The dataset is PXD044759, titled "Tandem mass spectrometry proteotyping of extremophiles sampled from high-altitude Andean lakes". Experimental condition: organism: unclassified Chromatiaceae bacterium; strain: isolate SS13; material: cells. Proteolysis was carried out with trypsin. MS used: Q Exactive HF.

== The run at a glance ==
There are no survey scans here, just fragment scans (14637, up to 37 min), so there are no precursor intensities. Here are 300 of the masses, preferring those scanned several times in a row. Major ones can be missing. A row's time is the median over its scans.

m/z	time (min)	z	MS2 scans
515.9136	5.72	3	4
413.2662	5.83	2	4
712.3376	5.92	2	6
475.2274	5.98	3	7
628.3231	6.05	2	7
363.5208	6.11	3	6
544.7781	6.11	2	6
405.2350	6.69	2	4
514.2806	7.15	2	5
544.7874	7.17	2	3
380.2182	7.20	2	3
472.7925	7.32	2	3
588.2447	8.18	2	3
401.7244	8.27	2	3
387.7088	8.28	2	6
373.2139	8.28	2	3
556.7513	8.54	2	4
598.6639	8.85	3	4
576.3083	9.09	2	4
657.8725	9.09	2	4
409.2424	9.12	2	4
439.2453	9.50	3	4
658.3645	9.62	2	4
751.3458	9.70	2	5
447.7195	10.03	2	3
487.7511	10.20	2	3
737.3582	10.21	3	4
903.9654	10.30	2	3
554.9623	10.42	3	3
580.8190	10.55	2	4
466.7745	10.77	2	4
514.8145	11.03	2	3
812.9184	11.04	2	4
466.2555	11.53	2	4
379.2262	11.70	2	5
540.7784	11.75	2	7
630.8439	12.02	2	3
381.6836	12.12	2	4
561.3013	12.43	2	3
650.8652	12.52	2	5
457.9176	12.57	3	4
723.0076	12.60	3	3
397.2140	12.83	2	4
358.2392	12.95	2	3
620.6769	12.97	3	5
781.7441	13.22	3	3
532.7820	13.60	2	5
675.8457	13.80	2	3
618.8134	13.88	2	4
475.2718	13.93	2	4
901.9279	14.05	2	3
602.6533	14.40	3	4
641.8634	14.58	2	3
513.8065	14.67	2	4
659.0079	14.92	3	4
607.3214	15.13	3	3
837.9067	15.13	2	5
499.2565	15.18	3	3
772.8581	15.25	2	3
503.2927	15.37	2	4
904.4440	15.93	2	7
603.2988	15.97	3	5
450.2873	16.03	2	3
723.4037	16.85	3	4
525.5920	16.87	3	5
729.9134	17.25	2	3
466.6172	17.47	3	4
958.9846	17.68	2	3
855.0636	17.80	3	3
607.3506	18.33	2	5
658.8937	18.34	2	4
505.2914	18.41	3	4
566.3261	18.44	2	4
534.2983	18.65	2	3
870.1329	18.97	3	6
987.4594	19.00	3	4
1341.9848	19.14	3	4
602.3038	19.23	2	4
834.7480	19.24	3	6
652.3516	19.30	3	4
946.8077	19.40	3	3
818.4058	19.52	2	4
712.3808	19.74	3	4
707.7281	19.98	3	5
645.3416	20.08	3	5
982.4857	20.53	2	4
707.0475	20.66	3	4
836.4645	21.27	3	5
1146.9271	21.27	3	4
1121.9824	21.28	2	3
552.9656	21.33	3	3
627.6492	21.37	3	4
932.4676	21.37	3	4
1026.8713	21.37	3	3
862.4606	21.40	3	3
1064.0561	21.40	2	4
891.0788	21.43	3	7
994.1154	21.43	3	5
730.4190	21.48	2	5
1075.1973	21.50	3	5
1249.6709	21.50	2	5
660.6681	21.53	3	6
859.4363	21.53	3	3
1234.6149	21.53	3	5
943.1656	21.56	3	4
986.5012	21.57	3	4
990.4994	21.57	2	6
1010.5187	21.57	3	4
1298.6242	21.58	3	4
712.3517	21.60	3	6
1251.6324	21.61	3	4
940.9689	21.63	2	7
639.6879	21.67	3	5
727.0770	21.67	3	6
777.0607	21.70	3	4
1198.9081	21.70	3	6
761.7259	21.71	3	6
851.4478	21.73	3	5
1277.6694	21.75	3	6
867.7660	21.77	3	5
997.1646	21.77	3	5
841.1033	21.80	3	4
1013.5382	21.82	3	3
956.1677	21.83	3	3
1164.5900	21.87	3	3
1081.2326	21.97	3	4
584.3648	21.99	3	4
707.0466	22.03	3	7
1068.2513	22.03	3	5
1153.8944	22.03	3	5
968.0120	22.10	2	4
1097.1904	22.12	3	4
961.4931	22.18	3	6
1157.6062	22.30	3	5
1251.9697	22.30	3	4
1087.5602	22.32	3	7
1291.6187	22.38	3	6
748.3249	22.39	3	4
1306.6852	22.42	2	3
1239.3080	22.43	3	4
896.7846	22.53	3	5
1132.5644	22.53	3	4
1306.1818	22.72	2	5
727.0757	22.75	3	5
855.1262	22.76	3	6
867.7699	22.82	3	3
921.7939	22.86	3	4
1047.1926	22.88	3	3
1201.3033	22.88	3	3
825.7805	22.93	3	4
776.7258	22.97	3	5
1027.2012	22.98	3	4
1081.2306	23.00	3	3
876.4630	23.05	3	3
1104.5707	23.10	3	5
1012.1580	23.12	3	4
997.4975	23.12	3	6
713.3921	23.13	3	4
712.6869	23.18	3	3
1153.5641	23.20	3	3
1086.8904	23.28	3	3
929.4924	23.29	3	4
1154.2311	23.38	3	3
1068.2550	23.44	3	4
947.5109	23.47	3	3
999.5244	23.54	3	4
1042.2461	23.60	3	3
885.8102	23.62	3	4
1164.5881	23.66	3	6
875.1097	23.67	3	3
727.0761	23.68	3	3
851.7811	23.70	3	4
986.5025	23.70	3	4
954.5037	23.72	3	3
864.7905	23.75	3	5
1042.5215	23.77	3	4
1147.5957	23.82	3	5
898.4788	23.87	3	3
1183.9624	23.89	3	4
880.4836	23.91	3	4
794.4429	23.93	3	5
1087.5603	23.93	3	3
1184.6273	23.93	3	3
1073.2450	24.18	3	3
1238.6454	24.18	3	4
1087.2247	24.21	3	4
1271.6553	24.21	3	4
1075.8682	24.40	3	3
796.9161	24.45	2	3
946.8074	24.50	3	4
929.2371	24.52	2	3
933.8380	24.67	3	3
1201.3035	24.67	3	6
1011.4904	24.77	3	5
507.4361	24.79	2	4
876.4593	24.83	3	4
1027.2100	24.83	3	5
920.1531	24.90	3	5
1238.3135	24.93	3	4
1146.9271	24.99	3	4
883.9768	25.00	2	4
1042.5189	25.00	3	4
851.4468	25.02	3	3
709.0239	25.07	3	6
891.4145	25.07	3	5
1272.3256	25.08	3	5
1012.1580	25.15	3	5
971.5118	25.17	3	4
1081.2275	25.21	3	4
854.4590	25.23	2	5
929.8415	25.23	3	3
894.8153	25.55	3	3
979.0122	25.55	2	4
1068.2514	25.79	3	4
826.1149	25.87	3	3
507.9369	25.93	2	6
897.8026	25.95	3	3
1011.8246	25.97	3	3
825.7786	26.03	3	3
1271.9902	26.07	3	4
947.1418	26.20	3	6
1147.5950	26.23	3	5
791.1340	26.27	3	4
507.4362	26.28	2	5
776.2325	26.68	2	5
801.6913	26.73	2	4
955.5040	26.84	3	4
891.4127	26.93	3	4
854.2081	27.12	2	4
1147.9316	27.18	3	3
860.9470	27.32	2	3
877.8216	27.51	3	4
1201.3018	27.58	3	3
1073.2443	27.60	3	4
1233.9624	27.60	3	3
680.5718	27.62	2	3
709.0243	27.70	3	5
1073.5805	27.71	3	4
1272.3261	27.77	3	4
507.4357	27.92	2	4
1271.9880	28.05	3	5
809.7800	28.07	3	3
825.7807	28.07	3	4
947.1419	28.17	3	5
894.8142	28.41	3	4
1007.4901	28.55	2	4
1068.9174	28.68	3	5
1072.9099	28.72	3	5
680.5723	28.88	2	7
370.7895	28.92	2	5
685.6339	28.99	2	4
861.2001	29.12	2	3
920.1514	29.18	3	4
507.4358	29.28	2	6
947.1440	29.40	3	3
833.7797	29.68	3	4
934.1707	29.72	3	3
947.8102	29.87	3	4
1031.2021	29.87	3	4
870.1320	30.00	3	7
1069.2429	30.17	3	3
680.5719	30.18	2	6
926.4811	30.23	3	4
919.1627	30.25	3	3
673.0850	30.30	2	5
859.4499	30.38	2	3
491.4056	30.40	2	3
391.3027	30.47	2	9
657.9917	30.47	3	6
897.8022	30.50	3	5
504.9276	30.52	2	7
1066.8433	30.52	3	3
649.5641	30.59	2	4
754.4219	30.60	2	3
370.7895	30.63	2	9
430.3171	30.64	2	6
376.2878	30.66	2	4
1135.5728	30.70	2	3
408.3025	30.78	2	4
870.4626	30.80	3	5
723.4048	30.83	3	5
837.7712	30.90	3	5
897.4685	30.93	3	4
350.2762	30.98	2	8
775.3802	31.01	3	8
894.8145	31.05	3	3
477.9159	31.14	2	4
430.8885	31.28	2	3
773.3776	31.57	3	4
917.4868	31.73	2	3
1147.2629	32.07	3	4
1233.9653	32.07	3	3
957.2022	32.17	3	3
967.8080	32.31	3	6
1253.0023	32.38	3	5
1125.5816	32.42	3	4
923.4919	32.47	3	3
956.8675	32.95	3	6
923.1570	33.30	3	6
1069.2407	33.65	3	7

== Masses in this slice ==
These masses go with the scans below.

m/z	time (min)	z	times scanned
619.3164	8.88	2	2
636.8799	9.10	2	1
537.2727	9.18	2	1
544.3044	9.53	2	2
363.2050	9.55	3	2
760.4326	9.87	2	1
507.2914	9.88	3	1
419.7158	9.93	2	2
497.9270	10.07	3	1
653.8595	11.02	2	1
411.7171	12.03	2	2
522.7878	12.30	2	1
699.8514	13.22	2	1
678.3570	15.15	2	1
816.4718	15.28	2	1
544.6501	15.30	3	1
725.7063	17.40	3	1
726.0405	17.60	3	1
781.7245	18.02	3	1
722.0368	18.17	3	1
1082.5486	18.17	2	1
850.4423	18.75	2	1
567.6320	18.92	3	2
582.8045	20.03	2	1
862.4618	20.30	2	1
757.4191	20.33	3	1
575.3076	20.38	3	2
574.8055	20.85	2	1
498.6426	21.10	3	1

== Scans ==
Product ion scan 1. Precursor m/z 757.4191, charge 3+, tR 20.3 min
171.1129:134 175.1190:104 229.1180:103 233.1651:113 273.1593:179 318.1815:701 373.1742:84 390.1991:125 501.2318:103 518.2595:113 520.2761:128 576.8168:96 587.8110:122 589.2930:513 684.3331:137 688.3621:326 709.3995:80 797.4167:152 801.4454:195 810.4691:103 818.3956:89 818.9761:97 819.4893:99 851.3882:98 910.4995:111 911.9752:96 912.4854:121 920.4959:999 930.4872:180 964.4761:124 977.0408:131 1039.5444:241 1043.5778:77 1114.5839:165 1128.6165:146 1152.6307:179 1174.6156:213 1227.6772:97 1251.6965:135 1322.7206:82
Peptide: GLFLPVDRTDILELVAQQDK - 0.99
Peak annotations:
mz,ion
171.1129,b2+
229.1180,int. DI
318.1815,b3+
373.1742,y3-NH3+
390.1991,y3+
501.2318,y4-NH3+
518.2595,y4+
589.2930,y5+
684.3331,int. PVDRTD
688.3621,y6+
801.4454,y7+
911.9752,y16-NH3++
912.4854,y8-H2O+
920.4959,y16++
930.4872,y8+
977.0408,y17++
1043.5778,y9+
1114.5839,b10+
1227.6772,b11+

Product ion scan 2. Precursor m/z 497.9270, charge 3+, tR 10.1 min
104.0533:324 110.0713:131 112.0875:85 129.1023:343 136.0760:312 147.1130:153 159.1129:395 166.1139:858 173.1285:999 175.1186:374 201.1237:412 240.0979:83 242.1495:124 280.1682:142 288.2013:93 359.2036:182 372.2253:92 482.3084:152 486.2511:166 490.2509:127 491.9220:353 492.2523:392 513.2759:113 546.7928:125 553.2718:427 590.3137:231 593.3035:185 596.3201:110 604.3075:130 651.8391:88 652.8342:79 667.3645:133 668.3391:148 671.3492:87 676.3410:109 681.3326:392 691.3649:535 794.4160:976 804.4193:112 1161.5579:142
Peptide: QRDLYQEIDRR - 0.50; or QRDIYQEIDRR - 0.50
Peak annotations (first sequence):
mz,ion
112.0875,imm(R-NH3)
136.0760,imm(Y)
166.1139,y2++
175.1186,y1+
280.1682,y4++
490.2509,y7++
491.9220,precursor-H2O+++
492.2523,precursor-NH3+++
513.2759,b4+
546.7928,y8++
604.3075,y9++
671.3492,y5-NH3+
676.3410,b5+
1161.5579,b9+

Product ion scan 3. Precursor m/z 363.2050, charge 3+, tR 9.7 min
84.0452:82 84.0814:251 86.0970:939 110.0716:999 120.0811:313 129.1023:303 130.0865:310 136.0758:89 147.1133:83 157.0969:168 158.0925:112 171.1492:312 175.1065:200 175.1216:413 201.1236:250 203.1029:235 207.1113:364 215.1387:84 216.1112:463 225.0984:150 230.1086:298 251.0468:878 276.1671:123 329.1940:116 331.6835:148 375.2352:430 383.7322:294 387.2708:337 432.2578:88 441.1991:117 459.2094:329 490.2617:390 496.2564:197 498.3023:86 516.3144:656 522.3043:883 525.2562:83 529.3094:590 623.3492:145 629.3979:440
Peptide: HSPHLEVLR - 0.99
Peak annotations:
mz,ion
84.0452,imm(E-H2O)
86.0970,imm(L/I)
110.0716,imm(H)
158.0925,y1-NH3+
175.1216,y1+
225.0984,b2+
230.1086,b4++
383.7322,y6++
387.2708,y3+
432.2578,y7++
441.1991,b4-H2O+
459.2094,b4+
498.3023,y4-H2O+
516.3144,y4+
629.3979,y5+

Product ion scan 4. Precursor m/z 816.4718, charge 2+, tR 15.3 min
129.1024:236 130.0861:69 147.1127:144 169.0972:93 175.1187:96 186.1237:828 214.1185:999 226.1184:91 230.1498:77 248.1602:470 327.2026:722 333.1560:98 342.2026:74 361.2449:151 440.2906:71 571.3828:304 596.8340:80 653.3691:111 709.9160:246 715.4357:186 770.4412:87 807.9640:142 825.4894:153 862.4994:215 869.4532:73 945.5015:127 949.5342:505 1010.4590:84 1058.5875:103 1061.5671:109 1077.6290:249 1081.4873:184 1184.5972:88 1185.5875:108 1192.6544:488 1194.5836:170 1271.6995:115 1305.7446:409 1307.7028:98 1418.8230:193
Peptide: NVILDKSFGSPLITK - 0.99
Peak annotations:
mz,ion
129.1024,y1-H2O+
130.0861,y1-NH3+
147.1127,y1+
186.1237,a2+
214.1185,b2+
230.1498,y2-H2O+
248.1602,y2+
327.2026,b3+
342.2026,int. ILD
361.2449,y3+
440.2906,b4+
571.3828,y5+
596.8340,y11++
653.3691,y12++
709.9160,y13++
715.4357,y7+
770.4412,b7+
807.9640,precursor-NH3++
862.4994,y8+
949.5342,y9+
1061.5671,b10+
1077.6290,y10+
1192.6544,y11+
1271.6995,b12+
1305.7446,y12+
1418.8230,y13+

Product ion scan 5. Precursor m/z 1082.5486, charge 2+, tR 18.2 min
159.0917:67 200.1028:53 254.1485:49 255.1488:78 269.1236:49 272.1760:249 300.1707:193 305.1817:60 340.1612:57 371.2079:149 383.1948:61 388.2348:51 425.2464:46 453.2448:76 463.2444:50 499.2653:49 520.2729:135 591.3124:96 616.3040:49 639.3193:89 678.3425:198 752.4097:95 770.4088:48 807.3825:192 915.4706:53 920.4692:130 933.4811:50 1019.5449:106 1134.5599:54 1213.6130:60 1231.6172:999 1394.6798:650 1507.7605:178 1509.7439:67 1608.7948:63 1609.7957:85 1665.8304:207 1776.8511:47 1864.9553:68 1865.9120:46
Peptide: WLAQGTIYPDVIESAGSATGK - 0.99
Peak annotations:
mz,ion
159.0917,imm(W)
200.1028,int. AQ
272.1760,a2+
300.1707,b2+
305.1817,y3+
371.2079,b3+
499.2653,b4+
520.2729,y6+
591.3124,y7+
639.3193,b6-H2O+
678.3425,y8+
752.4097,b7-H2O+
807.3825,y9+
915.4706,b8-H2O+
920.4692,y10+
933.4811,b8+
1019.5449,y11+
1134.5599,y12+
1213.6130,y13-H2O+
1231.6172,y13+
1394.6798,y14+
1507.7605,y15+
1608.7948,y16+
1609.7957,y16+ isotope
1665.8304,y17+
1776.8511,y18-NH3+

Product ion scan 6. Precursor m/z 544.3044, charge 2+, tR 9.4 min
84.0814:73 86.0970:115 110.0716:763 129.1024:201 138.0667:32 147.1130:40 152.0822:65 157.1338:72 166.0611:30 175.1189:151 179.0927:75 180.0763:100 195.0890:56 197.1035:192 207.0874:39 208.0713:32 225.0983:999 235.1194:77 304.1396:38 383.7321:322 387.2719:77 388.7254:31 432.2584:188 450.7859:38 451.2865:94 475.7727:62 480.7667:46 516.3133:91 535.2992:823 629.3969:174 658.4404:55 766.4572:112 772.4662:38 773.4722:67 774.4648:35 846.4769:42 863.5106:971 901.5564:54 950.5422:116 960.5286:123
Same neutral mass as scan 3, in a different charge state and at about the same time. Shared peaks include that scan's b2+, y1+, y3+, y4+, y5+, y6++ and y7++.
Peptide: HSPHLEVLR - 0.99
Peak annotations:
mz,ion
86.0970,imm(L/I)
110.0716,imm(H)
175.1189,y1+
197.1035,a2+
207.0874,b2-H2O+
225.0983,b2+
235.1194,int. PH
304.1396,b3-H2O+
383.7321,y6++
387.2719,y3+
432.2584,y7++
475.7727,y8++
516.3133,y4+
535.2992,precursor-H2O++
629.3969,y5+
766.4572,y6+
846.4769,y7-NH3+
863.5106,y7+
950.5422,y8+

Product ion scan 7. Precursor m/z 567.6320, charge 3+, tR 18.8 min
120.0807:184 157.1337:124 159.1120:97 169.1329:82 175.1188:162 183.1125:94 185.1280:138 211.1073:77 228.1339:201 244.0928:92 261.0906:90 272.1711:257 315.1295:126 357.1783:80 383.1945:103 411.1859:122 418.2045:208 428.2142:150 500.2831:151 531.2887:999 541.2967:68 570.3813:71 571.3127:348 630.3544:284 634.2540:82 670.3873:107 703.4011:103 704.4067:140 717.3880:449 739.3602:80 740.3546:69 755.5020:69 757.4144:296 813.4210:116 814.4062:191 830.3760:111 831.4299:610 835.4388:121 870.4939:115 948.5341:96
Peptide: MEFPEPVISVAVEPR via the M+1 peak - 0.99
Peak annotations:
mz,ion
120.0807,imm(F)
175.1188,y1+
261.0906,b2+
272.1711,y2+
500.2831,y4+
571.3127,y5+
634.2540,b5+
670.3873,y6+
757.4144,y7+
830.3760,b7+
870.4939,y8+

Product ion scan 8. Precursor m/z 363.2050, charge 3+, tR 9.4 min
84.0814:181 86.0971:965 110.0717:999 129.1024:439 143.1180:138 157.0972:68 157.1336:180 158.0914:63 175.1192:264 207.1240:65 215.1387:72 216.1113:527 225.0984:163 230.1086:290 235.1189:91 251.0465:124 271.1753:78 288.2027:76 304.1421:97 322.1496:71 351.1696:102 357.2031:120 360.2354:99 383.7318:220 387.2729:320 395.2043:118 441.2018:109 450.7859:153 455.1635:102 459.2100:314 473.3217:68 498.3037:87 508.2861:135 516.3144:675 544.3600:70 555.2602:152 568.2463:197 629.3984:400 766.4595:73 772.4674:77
The same precursor as scan 3 and at about the same time. Shared peaks include that scan's b2+, b4+, b4++, y1+, y3+, y4+, y5+ and y6++.
Peptide: HSPHLEVLR - 0.99
Peak annotations:
mz,ion
86.0971,imm(L/I)
110.0717,imm(H)
158.0914,y1-NH3+
175.1192,y1+
207.1240,int. PH-CO
225.0984,b2+
230.1086,b4++
235.1189,int. PH
271.1753,y2-NH3+
288.2027,y2+
304.1421,b3-H2O+
322.1496,b3+
351.1696,b6++
357.2031,precursor-H2O+++
383.7318,y6++
387.2729,y3+
441.2018,b4-H2O+
459.2100,b4+
498.3037,y4-H2O+
516.3144,y4+
629.3984,y5+
766.4595,y6+

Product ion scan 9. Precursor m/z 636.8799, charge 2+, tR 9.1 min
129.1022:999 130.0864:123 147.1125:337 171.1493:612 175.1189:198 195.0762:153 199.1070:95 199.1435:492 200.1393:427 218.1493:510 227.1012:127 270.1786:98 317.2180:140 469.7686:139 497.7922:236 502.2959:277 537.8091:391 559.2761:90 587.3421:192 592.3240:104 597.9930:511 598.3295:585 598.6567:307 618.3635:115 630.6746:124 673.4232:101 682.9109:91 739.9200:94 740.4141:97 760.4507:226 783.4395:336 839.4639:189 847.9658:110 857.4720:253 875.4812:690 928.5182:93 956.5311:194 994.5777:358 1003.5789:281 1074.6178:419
Peptide: VVAKDSGVTVVAK - 0.99
Peak annotations:
mz,ion
129.1022,y1-H2O+
130.0864,y1-NH3+
147.1125,y1+
171.1493,a2+
199.1435,b2+
200.1393,y2-H2O+
218.1493,y2+
270.1786,b3+
317.2180,y3+
469.7686,b10-H2O++
502.2959,y10++
537.8091,y11++
587.3421,y12++
673.4232,y7+
760.4507,y8+
839.4639,b9-H2O+
857.4720,b9+
875.4812,y9+
956.5311,b10+
1003.5789,y10+
1074.6178,y11+

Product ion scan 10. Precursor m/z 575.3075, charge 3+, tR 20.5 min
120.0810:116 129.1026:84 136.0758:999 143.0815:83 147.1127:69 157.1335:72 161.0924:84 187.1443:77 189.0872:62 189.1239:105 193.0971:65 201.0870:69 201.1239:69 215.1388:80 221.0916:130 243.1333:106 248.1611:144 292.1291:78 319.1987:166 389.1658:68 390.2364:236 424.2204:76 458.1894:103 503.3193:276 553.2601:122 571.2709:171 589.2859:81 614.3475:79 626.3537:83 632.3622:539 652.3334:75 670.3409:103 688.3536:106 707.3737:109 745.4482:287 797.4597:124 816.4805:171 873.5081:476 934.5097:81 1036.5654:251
Peptide: STAESIVYGALEIAATK - 0.50; or STAESIVYGALELAATK - 0.50
Peak annotations (first sequence):
mz,ion
129.1026,y1-H2O+
136.0758,imm(Y)
143.0815,int. AA
147.1127,y1+
161.0924,a2+
189.0872,b2+
193.0971,int. YG-CO
201.0870,int. AE
201.1239,int. SI
215.1388,int. LE-CO
221.0916,int. YG
243.1333,int. LE
248.1611,y2+
292.1291,int. YGA
319.1987,y3+
389.1658,b4+
390.2364,y4+
458.1894,b5-H2O+
503.3193,y5+
571.2709,b6-H2O+
589.2859,b6+
614.3475,y6-H2O+
632.3622,y6+
670.3409,b7-H2O+
688.3536,b7+
745.4482,y7+
816.4805,y8+
873.5081,y9+
1036.5654,y10+

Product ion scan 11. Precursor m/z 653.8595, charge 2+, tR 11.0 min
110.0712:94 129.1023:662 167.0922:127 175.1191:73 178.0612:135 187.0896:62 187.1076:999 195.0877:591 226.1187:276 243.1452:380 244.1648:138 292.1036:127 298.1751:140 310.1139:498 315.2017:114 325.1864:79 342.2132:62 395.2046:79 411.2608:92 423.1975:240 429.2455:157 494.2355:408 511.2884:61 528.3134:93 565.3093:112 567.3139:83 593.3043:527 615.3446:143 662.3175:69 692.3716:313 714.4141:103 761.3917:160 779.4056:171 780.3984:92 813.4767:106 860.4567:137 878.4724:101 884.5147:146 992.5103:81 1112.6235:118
Peptide: GHDLAVVSVNKPA - 0.99
Peak annotations:
mz,ion
110.0712,imm(H)
167.0922,a2+
187.1076,y2+
195.0877,b2+
243.1452,int. NK
292.1036,b3-H2O+
298.1751,y3-NH3+
310.1139,b3+
315.2017,y3+
342.2132,int. VNK
395.2046,a4+
423.1975,b4+
429.2455,y4+
494.2355,b5+
511.2884,y5-NH3+
528.3134,y5+
565.3093,a6+
593.3043,b6+
615.3446,y6+
692.3716,b7+
714.4141,y7+
761.3917,b8-H2O+
779.4056,b8+
813.4767,y8+
860.4567,b9-H2O+
878.4724,b9+
884.5147,y9+
992.5103,b10+
1112.6235,y11+

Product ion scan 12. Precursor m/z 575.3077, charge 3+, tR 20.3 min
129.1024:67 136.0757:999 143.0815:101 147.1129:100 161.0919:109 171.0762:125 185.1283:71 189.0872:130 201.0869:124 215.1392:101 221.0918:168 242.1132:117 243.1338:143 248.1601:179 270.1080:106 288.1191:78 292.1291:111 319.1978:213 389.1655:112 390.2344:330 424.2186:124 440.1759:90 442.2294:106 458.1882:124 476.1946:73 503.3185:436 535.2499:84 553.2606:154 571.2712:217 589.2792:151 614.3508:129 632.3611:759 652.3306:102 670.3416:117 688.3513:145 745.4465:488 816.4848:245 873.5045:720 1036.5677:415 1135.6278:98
Peptide: STAESIVYGALEIAATK - 0.50; or STAESIVYGALELAATK - 0.50
Peak annotations (first sequence):
mz,ion
129.1024,y1-H2O+
136.0757,imm(Y)
143.0815,int. AA
147.1129,y1+
161.0919,a2+
171.0762,b2-H2O+
185.1283,int. AL
189.0872,b2+
201.0869,int. AE
215.1392,int. LE-CO
221.0918,int. YG
242.1132,b3-H2O+
243.1338,int. LE
248.1601,y2+
270.1080,int. AES-H2O
288.1191,int. AES
292.1291,int. YGA
319.1978,y3+
389.1655,b4+
390.2344,y4+
458.1882,b5-H2O+
476.1946,b5+
503.3185,y5+
571.2712,b6-H2O+
589.2792,b6+
614.3508,y6-H2O+
632.3611,y6+
670.3416,b7-H2O+
688.3513,b7+
745.4465,y7+
816.4848,y8+
873.5045,y9+
1036.5677,y10+
1135.6278,y11+

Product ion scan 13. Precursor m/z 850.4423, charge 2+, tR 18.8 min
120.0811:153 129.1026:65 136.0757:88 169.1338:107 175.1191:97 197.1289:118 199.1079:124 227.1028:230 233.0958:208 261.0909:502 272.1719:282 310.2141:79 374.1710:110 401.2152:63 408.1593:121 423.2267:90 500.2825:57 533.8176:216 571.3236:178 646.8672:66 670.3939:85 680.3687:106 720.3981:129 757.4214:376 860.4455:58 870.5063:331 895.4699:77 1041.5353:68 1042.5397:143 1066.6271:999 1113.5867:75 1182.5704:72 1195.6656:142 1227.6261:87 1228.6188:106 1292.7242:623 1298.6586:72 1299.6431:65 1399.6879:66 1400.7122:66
Peptide: MEFPEPVISVAVEPR - 0.99
Peak annotations:
mz,ion
120.0811,imm(F)
169.1338,int. PV-CO
175.1191,y1+
197.1289,int. PV
199.1079,int. PE-CO
227.1028,int. PE
233.0958,a2+
261.0909,b2+
272.1719,y2+
310.2141,int. PVI
374.1710,int. EFP
401.2152,y3+
408.1593,b3+
423.2267,int. PEPV
500.2825,y4+
533.8176,y10++
571.3236,y5+
646.8672,y12++
670.3939,y6+
720.3981,y13++
757.4214,y7+
870.5063,y8+
1066.6271,y10+
1195.6656,y11+
1292.7242,y12+

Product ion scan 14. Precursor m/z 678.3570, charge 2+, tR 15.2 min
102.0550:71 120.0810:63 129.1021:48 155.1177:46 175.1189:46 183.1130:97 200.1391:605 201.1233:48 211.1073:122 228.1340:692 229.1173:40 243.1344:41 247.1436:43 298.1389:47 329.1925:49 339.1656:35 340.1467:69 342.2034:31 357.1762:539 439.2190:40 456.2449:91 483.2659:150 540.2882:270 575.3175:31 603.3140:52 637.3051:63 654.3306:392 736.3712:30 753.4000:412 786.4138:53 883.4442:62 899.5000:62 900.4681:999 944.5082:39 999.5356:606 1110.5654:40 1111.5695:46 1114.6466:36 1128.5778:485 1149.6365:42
Peptide: NLEVFVNGPGPGR - 0.99
Peak annotations:
mz,ion
102.0550,imm(E)
120.0810,imm(F)
175.1189,y1+
200.1391,a2+
201.1233,int. EV-CO
211.1073,b2-NH3+
228.1340,b2+
229.1173,int. EV
243.1344,int. LE
247.1436,int. VF
329.1925,y3+
339.1656,b3-H2O+
340.1467,b3-NH3+
342.2034,int. LEV
357.1762,b3+
439.2190,b4-NH3+
456.2449,b4+
483.2659,y5+
540.2882,y6+
575.3175,a5+
603.3140,b5+
637.3051,y7-NH3+
654.3306,y7+
736.3712,y8-NH3+
753.4000,y8+
883.4442,y9-NH3+
900.4681,y9+
999.5356,y10+
1110.5654,y11-H2O+
1111.5695,y11-H2O+ isotope
1128.5778,y11+

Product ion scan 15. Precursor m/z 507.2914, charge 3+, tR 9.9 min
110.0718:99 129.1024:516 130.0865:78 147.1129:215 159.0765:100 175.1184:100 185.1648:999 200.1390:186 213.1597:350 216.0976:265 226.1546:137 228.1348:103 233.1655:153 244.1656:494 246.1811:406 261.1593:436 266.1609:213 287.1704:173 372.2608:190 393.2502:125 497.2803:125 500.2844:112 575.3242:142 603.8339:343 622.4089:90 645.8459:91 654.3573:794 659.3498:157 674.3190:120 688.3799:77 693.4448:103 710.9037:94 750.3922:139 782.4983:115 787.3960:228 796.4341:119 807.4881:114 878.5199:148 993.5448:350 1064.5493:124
Peptide: VLTGGVDANALHKPK - 0.99
Peak annotations:
mz,ion
110.0718,imm(H)
129.1024,y1-H2O+
130.0865,y1-NH3+
147.1129,y1+
159.0765,int. TG
185.1648,a2+
213.1597,b2+
216.0976,int. TGG
226.1546,y2-H2O+
244.1656,y2+
266.1609,int. HK
372.2608,y3+
497.2803,y9++
575.3242,y11++
603.8339,y12++
622.4089,y5+
645.8459,y13-NH3++
654.3573,y13++
693.4448,y6+
710.9037,y14++
807.4881,y7+
878.5199,y8+
993.5448,y9+

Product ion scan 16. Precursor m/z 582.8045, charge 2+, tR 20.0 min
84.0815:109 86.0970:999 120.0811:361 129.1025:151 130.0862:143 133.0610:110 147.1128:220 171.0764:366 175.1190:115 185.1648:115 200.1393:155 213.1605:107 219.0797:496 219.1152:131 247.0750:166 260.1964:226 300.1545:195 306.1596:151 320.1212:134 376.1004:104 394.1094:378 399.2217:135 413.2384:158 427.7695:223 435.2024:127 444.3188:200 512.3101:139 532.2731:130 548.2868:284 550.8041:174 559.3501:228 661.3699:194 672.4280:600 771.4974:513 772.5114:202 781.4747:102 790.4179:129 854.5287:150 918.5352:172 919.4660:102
Peptide: DMM[Oxidation]VLDALIK - 0.75; or DMM[Oxidation]VLDALLK - 0.25
Peak annotations (first sequence):
mz,ion
84.0815,imm(K-NH3)
86.0970,imm(L/I)
129.1025,y1-H2O+
130.0862,y1-NH3+
147.1128,y1+
185.1648,int. VL-CO
213.1605,int. VL
219.0797,a2+
247.0750,b2+
260.1964,y2+
300.1545,int. LDA
376.1004,b3-H2O+
394.1094,b3+
399.2217,int. VLDA
413.2384,int. LDAL
444.3188,y4+
550.8041,precursor-CH4SO++
559.3501,y5+
672.4280,y6+
771.4974,y7+
854.5287,y8-CH4SO+
918.5352,y8+

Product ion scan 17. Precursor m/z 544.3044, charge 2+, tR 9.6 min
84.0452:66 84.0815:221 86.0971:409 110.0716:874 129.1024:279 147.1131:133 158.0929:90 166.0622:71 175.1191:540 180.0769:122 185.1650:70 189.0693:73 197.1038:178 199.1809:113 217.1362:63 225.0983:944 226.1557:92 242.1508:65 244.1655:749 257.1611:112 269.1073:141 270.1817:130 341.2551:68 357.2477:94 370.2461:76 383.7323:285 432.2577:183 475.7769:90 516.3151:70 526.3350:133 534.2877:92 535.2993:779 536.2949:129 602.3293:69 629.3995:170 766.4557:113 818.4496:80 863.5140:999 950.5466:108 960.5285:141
The same precursor as scan 6 and at about the same time. Recurring here: scan 6's y4+, y5+, y6+, y6++, y7+, y7++, y8+ and y8++.
Peptide: HSPHLEVLR - 0.99
Peak annotations:
mz,ion
84.0452,imm(E-H2O)
86.0971,imm(L/I)
110.0716,imm(H)
158.0929,y1-NH3+
175.1191,y1+
197.1038,a2+
225.0983,b2+
370.2461,y3-NH3+
383.7323,y6++
432.2577,y7++
475.7769,y8++
516.3151,y4+
535.2993,precursor-H2O++
629.3995,y5+
766.4557,y6+
863.5140,y7+
950.5466,y8+

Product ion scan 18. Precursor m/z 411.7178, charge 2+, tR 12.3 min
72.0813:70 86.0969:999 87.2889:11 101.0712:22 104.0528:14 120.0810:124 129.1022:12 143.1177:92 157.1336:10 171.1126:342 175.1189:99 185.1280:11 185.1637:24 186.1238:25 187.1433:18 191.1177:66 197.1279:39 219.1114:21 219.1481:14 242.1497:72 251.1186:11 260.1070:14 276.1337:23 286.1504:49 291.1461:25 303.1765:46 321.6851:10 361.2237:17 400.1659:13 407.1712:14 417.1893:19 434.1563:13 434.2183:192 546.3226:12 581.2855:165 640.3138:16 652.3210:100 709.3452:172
Peptide: VAAFMQR - 0.95
Peak annotations:
mz,ion
72.0813,imm(V)
101.0712,imm(Q)
104.0528,imm(M)
120.0810,imm(F)
143.1177,a2+
171.1126,b2+
175.1189,y1+
191.1177,int. AF-CO
219.1114,int. AF
242.1497,b3+
260.1070,int. MQ
286.1504,y2-NH3+
291.1461,y4++
303.1765,y2+
407.1712,int. FMQ
417.1893,y3-NH3+
434.2183,y3+
581.2855,y4+
652.3210,y5+

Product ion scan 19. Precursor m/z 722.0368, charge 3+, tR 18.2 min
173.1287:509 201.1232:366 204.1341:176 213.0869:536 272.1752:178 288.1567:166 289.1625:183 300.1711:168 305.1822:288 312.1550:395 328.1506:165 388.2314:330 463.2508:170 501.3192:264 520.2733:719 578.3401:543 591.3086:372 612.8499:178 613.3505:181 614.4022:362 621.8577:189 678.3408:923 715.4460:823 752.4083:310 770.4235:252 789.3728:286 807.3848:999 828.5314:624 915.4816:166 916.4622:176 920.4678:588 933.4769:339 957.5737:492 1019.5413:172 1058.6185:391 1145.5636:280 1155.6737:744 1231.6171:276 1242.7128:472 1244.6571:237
The same neutral mass as scan 5, at another charge and at about the same time. Shared peaks include that scan's y3+, y6+, y7+, y8+, y9+, y10+, y11+ and y13+.
Peptide: WLAQGTIYPDVIESAGSATGK - 0.99
Peak annotations:
mz,ion
204.1341,y2+
213.0869,int. PD
272.1752,a2+
288.1567,y3-NH3+
300.1711,b2+
305.1822,y3+
312.1550,int. PDV
463.2508,y5+
520.2733,y6+
591.3086,y7+
678.3408,y8+
752.4083,b7-H2O+
770.4235,b7+
789.3728,y9-H2O+
807.3848,y9+
915.4816,b8-H2O+
916.4622,b8-NH3+
920.4678,y10+
933.4769,b8+
1019.5413,y11+
1145.5636,b10+
1231.6171,y13+

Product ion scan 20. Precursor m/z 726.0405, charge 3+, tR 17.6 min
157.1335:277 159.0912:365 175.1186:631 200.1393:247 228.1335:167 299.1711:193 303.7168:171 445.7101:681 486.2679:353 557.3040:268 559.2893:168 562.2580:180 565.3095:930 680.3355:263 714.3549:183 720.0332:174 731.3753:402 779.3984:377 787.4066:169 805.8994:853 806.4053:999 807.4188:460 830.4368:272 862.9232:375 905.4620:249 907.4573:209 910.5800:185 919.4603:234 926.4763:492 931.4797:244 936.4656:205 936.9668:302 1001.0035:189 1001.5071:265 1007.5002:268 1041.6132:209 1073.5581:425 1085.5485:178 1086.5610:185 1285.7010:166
Peptide: FREEGRDVLFFVDNIYR via the M+1 peak - 0.99
Peak annotations:
mz,ion
175.1186,y1+
200.1393,int. NI-CO
228.1335,int. NI
445.7101,b7++
562.2580,b4+
565.3095,y4+
680.3355,y5+
720.0332,precursor-NH3+++
779.3984,y6+
805.8994,b13++
806.4053,b13++ isotope
807.4188,y13++
862.9232,b14++
919.4603,b15++
926.4763,y7+
936.4656,y15++
936.9668,y15++ isotope
1001.0035,b16++
1001.5071,b16++ isotope
1073.5581,y8+
1085.5485,b9-NH3+
1086.5610,b9-NH3+ isotope
1285.7010,y10+

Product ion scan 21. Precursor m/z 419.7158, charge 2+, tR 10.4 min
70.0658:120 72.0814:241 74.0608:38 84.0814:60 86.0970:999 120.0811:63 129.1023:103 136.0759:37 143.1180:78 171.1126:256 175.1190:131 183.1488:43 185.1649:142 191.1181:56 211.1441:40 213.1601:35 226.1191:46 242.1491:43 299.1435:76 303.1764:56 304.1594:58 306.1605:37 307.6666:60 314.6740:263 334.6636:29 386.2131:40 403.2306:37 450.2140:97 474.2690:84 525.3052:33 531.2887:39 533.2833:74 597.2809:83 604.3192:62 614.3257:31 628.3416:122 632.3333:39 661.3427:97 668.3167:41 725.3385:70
Relative to scan 18, the neutral mass is about 16.00 Da heavier. Recurring here: scan 18's b2+, b3+, y1+ and y2+. Shifted by that mass, divided by the ion's charge: that scan's y3+ to 450.2140, y4+ to 597.2809, y4++ to 299.1435, y5+ to 668.3167.
Peptide: VAAFM[Oxidation]QR - 0.85; or VAASMGFR - 0.10
Peak annotations (first sequence):
mz,ion
72.0814,imm(V)
120.0811,imm(F)
143.1180,a2+
171.1126,b2+
175.1190,y1+
242.1491,b3+
299.1435,y4++
303.1764,y2+
334.6636,y5++
386.2131,y3-CH4SO+
450.2140,y3+
533.2833,y4-CH4SO+
597.2809,y4+
604.3192,y5-CH4SO+
668.3167,y5+

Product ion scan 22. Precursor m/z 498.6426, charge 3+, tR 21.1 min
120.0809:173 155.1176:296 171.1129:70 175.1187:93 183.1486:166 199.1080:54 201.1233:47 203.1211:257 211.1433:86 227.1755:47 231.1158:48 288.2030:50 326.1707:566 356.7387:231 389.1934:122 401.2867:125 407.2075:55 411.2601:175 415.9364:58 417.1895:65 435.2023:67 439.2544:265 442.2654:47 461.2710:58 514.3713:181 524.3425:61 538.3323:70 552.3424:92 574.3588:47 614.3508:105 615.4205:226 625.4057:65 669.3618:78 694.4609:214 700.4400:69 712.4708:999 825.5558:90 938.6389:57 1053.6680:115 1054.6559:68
Peptide: VMPLDILPTLLLR - 0.99
Peak annotations:
mz,ion
171.1129,int. PT-CO
175.1187,y1+
183.1486,int. PL-CO
199.1080,int. PT
203.1211,a2+
211.1433,int. PL
227.1755,int. IL
231.1158,b2+
288.2030,y2+
326.1707,int. PLD
356.7387,y6++
401.2867,y3+
439.2544,int. PLDI
514.3713,y4+
552.3424,int. PLDIL
615.4205,y5+
669.3618,b6+
694.4609,y6-H2O+
712.4708,y6+
825.5558,y7+
938.6389,y8+
1053.6680,y9+

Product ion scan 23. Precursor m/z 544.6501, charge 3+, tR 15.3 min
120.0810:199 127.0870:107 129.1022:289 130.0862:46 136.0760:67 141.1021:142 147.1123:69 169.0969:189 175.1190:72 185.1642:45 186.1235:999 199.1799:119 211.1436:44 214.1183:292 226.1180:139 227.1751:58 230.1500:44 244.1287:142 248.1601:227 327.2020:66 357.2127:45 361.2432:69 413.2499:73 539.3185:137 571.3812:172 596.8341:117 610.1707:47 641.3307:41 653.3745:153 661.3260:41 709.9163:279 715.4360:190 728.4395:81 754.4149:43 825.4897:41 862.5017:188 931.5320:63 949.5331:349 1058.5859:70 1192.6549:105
The same neutral mass as scan 4, at another charge and at about the same time. The peaks in common include scan 4's y5+, y7+, y8+, y9+, y11+, y11++, y12++ and y13++.
Peptide: NVILDKSFGSPLITK - 0.99
Peak annotations:
mz,ion
120.0810,imm(F)
129.1022,y1-H2O+
130.0862,y1-NH3+
147.1123,y1+
186.1235,a2+
199.1799,int. IL-CO
211.1436,int. PL
214.1183,b2+
227.1751,int. IL
230.1500,y2-H2O+
244.1287,int. DK
248.1601,y2+
327.2020,b3+
357.2127,int. LDK
361.2432,y3+
539.3185,y10++
571.3812,y5+
596.8341,y11++
653.3745,y12++
709.9163,y13++
715.4360,y7+
862.5017,y8+
931.5320,y9-H2O+
949.5331,y9+
1192.6549,y11+

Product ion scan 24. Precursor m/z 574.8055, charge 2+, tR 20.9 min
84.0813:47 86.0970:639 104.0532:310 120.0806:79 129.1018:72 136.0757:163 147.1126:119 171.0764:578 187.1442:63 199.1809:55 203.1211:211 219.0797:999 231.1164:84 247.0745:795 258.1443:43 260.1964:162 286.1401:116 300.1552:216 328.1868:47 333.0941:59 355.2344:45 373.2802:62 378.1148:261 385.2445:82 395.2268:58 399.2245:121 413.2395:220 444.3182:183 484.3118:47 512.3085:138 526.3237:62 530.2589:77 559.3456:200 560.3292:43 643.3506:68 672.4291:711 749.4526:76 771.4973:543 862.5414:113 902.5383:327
Peptide: DMMVLDALIK - 0.75; or DMMVLDALLK - 0.25
Peak annotations (first sequence):
mz,ion
84.0813,imm(K-NH3)
86.0970,imm(L/I)
104.0532,imm(M)
129.1018,y1-H2O+
147.1126,y1+
203.1211,int. MV-CO
219.0797,a2+
231.1164,int. MV
247.0745,b2+
260.1964,y2+
300.1552,int. LDA
328.1868,int. VLD
373.2802,y3+
378.1148,b3+
399.2245,int. VLDA
413.2395,int. LDAL
444.3182,y4+
559.3456,y5+
672.4291,y6+
771.4973,y7+
902.5383,y8+

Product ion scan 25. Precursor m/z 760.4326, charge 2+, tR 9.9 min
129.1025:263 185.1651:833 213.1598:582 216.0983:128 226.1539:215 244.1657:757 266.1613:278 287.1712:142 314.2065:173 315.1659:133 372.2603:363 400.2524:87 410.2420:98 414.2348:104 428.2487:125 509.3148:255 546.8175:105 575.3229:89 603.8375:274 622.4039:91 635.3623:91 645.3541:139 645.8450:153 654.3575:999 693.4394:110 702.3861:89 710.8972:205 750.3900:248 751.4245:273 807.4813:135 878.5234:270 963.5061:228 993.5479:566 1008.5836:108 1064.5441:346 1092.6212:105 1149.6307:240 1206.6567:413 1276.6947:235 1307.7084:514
The same neutral mass as scan 15, at another charge and at about the same time. The peaks in common include scan 15's y6+, y7+, y8+, y9+, y11++, y12++, y13++ and y14++.
Peptide: VLTGGVDANALHKPK - 0.99
Peak annotations:
mz,ion
129.1025,y1-H2O+
185.1651,a2+
213.1598,b2+
216.0983,int. TGG
226.1539,y2-H2O+
244.1657,y2+
266.1613,int. HK
314.2065,b3+
315.1659,int. TGGV
372.2603,y3+
400.2524,a5+
410.2420,b5-H2O+
428.2487,b5+
509.3148,y4+
546.8175,y10++
575.3229,y11++
603.8375,y12++
622.4039,y5+
645.3541,y13-H2O++
645.8450,y13-NH3++
654.3575,y13++
693.4394,y6+
702.3861,y14-NH3++
710.8972,y14++
751.4245,precursor-H2O++
807.4813,y7+
878.5234,y8+
993.5479,y9+
1092.6212,y10+
1149.6307,y11+
1206.6567,y12+
1276.6947,b13+
1307.7084,y13+

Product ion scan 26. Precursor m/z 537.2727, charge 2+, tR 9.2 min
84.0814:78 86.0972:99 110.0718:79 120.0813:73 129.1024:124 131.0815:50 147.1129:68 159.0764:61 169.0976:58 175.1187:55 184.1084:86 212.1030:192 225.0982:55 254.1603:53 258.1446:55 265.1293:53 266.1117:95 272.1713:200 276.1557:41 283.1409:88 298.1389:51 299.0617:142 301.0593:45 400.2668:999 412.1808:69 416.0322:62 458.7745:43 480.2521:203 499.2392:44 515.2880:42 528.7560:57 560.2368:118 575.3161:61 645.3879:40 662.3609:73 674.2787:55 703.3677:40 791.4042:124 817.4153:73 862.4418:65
Peptide: NPAEFDPRK - 0.99
Peak annotations:
mz,ion
84.0814,imm(K-NH3)
120.0813,imm(F)
129.1024,y1-H2O+
147.1129,y1+
169.0976,int. PA
184.1084,a2+
212.1030,b2+
254.1603,int. PR
265.1293,b3-H2O+
266.1117,b3-NH3+
283.1409,b3+
298.1389,int. PAE
400.2668,y3+
412.1808,b4+
480.2521,y8++
528.7560,precursor-NH3++
560.2368,int. PAEFD
662.3609,y5+
674.2787,b6+
791.4042,y6+
862.4418,y7+

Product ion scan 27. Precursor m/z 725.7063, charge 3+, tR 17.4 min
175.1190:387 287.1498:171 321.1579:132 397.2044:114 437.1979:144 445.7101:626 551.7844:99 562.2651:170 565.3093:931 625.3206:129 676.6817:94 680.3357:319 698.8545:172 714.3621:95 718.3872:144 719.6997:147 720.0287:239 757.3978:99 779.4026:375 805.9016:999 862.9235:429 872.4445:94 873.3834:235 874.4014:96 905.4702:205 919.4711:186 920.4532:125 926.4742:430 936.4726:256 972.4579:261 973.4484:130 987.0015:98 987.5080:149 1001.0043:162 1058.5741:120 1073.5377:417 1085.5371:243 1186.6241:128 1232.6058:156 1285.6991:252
Peptide: FREEGRDVLFFVDNIYR - 0.99
Peak annotations:
mz,ion
175.1190,y1+
287.1498,b2-NH3+
321.1579,y2-NH3+
437.1979,b7-NH3++
445.7101,b7++
551.7844,b9++
562.2651,b4+
565.3093,y4+
625.3206,b10++
676.6817,y16+++
680.3357,y5+
698.8545,b11++
719.6997,precursor-H2O+++
720.0287,precursor-NH3+++
779.4026,y6+
805.9016,b13++
862.9235,b14++
873.3834,b7-NH3+
919.4711,b15++
926.4742,y7+
936.4726,y15++
972.4579,b8-NH3+
1001.0043,b16++
1073.5377,y8+
1085.5371,b9-NH3+
1186.6241,y9+
1232.6058,b10-NH3+
1285.6991,y10+

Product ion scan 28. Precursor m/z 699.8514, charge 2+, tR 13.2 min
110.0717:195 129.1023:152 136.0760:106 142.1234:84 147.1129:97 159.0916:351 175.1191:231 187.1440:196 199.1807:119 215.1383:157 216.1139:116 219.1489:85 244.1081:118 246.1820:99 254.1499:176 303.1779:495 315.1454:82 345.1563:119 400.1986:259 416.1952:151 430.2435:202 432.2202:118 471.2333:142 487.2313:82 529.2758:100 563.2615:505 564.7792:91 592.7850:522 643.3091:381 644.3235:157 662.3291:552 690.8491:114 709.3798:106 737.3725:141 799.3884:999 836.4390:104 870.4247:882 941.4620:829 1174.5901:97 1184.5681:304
Peptide: LTGWAAHVMEQR - 0.99
Peak annotations:
mz,ion
110.0717,imm(H)
159.0916,imm(W)
175.1191,y1+
187.1440,a2+
215.1383,b2+
216.1139,int. GW-CO
244.1081,int. GW
254.1499,b3-H2O+
303.1779,y2+
315.1454,int. GWA
345.1563,int. TGW
400.1986,y6++
416.1952,int. TGWA
432.2202,y3+
471.2333,y8++
529.2758,b5+
563.2615,y4+
592.7850,y10++
643.3091,y11++
644.3235,y5-H2O+
662.3291,y5+
690.8491,precursor-H2O++
709.3798,a7+
737.3725,b7+
799.3884,y6+
836.4390,b8+
870.4247,y7+
941.4620,y8+
1184.5681,y10+

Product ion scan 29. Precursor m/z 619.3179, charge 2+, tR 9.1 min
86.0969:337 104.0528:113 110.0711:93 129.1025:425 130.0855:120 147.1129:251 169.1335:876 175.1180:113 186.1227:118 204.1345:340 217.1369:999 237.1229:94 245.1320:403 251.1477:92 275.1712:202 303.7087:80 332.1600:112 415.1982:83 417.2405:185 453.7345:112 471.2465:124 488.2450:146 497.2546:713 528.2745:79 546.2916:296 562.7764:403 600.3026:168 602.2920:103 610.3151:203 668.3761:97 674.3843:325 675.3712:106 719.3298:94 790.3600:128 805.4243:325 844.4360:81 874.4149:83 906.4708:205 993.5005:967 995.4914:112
Peptide: LMSTMKEAAAGK - 0.99
Peak annotations:
mz,ion
86.0969,imm(L/I)
104.0528,imm(M)
129.1025,y1-H2O+
130.0855,y1-NH3+
147.1129,y1+
186.1227,y2-H2O+
204.1345,y2+
217.1369,a2+
245.1320,b2+
275.1712,y3+
332.1600,b3+
415.1982,b4-H2O+
417.2405,y5+
453.7345,y9++
488.2450,y10-H2O++
497.2546,y10++
528.2745,y6-H2O+
546.2916,y6+
562.7764,y11++
610.3151,precursor-H2O++
674.3843,y7+
805.4243,y8+
874.4149,b8-H2O+
906.4708,y9+
993.5005,y10+

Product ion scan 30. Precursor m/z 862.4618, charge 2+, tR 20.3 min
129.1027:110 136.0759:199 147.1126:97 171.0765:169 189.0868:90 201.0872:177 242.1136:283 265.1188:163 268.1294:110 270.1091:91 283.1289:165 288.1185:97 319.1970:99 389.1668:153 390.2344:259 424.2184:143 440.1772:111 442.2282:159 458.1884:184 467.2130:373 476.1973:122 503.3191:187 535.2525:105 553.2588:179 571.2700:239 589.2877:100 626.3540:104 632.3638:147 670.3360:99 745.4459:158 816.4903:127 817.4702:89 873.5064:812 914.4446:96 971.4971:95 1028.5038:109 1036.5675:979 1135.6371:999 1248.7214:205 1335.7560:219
Peptide: STAESIVYGALEIAATK - 0.50; or STAESIVYGALELAATK - 0.50
Peak annotations (first sequence):
mz,ion
129.1027,y1-H2O+
136.0759,imm(Y)
147.1126,y1+
171.0765,b2-H2O+
189.0868,b2+
201.0872,int. AE
242.1136,b3-H2O+
270.1091,int. AES-H2O
288.1185,int. AES
319.1970,y3+
389.1668,b4+
390.2344,y4+
458.1884,b5-H2O+
476.1973,b5+
503.3191,y5+
571.2700,b6-H2O+
589.2877,b6+
632.3638,y6+
670.3360,b7-H2O+
745.4459,y7+
816.4903,y8+
873.5064,y9+
1036.5675,y10+
1135.6371,y11+
1248.7214,y12+
1335.7560,y13+

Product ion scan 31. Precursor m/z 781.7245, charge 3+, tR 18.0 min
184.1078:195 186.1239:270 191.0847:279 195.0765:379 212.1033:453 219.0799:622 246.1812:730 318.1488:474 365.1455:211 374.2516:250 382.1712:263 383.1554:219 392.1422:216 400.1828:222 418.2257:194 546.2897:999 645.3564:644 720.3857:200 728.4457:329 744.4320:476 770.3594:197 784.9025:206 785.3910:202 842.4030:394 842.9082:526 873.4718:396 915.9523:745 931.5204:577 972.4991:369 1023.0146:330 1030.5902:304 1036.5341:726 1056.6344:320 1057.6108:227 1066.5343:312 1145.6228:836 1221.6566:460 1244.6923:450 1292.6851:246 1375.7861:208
Peptide: NPSTLFDEFAGKYEVVGAGDVK - 0.99
Peak annotations:
mz,ion
184.1078,a2+
186.1239,int. GK
195.0765,b2-NH3+
212.1033,b2+
246.1812,y2+
382.1712,b4-H2O+
383.1554,b4-NH3+
400.1828,b4+
418.2257,y4+
546.2897,y6+
645.3564,y7+
720.3857,y14++
744.4320,y8+
784.9025,y15++
873.4718,y9+
915.9523,y17++
972.4991,y18++
1023.0146,y19++
1036.5341,y10+
1066.5343,y20++
1221.6566,y12+
1292.6851,y13+

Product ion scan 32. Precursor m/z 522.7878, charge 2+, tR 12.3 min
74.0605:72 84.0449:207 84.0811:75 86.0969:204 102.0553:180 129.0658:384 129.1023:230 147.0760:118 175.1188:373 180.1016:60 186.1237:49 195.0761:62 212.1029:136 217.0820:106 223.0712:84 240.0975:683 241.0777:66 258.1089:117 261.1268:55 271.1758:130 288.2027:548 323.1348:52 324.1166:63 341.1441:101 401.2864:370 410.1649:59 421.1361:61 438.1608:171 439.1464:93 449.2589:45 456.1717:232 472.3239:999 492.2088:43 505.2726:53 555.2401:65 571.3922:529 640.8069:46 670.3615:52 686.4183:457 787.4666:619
Peptide: EQTDVAIIR - 0.99
Peak annotations:
mz,ion
74.0605,imm(T)
84.0449,imm(E-H2O)
86.0969,imm(L/I)
102.0553,a1+
175.1188,y1+
217.0820,int. TD
240.0975,b2-H2O+
258.1089,b2+
271.1758,y2-NH3+
288.2027,y2+
341.1441,b3-H2O+
401.2864,y3+
449.2589,y8-H2O++
456.1717,b4-H2O+
472.3239,y4+
555.2401,b5-H2O+
571.3922,y5+
686.4183,y6+
787.4666,y7+

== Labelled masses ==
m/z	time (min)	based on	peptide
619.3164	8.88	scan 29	LMSTMKEAAAGK
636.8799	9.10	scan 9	VVAKDSGVTVVAK
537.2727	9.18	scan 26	NPAEFDPRK
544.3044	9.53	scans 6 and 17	HSPHLEVLR
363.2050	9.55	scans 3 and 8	HSPHLEVLR
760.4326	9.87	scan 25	VLTGGVDANALHKPK
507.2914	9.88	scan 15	VLTGGVDANALHKPK
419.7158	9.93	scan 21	VAAFM[Oxidation]QR
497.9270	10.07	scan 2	QRDLYQEIDRR (I or L uncertain)
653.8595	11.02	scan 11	GHDLAVVSVNKPA
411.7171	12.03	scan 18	VAAFMQR
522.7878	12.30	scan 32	EQTDVAIIR
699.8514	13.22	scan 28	LTGWAAHVMEQR
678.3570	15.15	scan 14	NLEVFVNGPGPGR
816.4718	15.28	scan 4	NVILDKSFGSPLITK
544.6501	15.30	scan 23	NVILDKSFGSPLITK
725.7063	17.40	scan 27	FREEGRDVLFFVDNIYR
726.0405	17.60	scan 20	FREEGRDVLFFVDNIYR via the M+1 peak
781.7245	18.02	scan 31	NPSTLFDEFAGKYEVVGAGDVK
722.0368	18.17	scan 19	WLAQGTIYPDVIESAGSATGK
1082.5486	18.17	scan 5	WLAQGTIYPDVIESAGSATGK
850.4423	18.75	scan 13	MEFPEPVISVAVEPR
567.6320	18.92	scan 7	MEFPEPVISVAVEPR via the M+1 peak
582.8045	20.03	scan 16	DMM[Oxidation]VLDALIK (I or L uncertain)
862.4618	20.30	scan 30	STAESIVYGALEIAATK (I or L uncertain)
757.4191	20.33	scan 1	GLFLPVDRTDILELVAQQDK
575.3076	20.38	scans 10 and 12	STAESIVYGALEIAATK (I or L uncertain)
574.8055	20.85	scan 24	DMMVLDALIK (I or L uncertain)
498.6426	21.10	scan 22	VMPLDILPTLLLR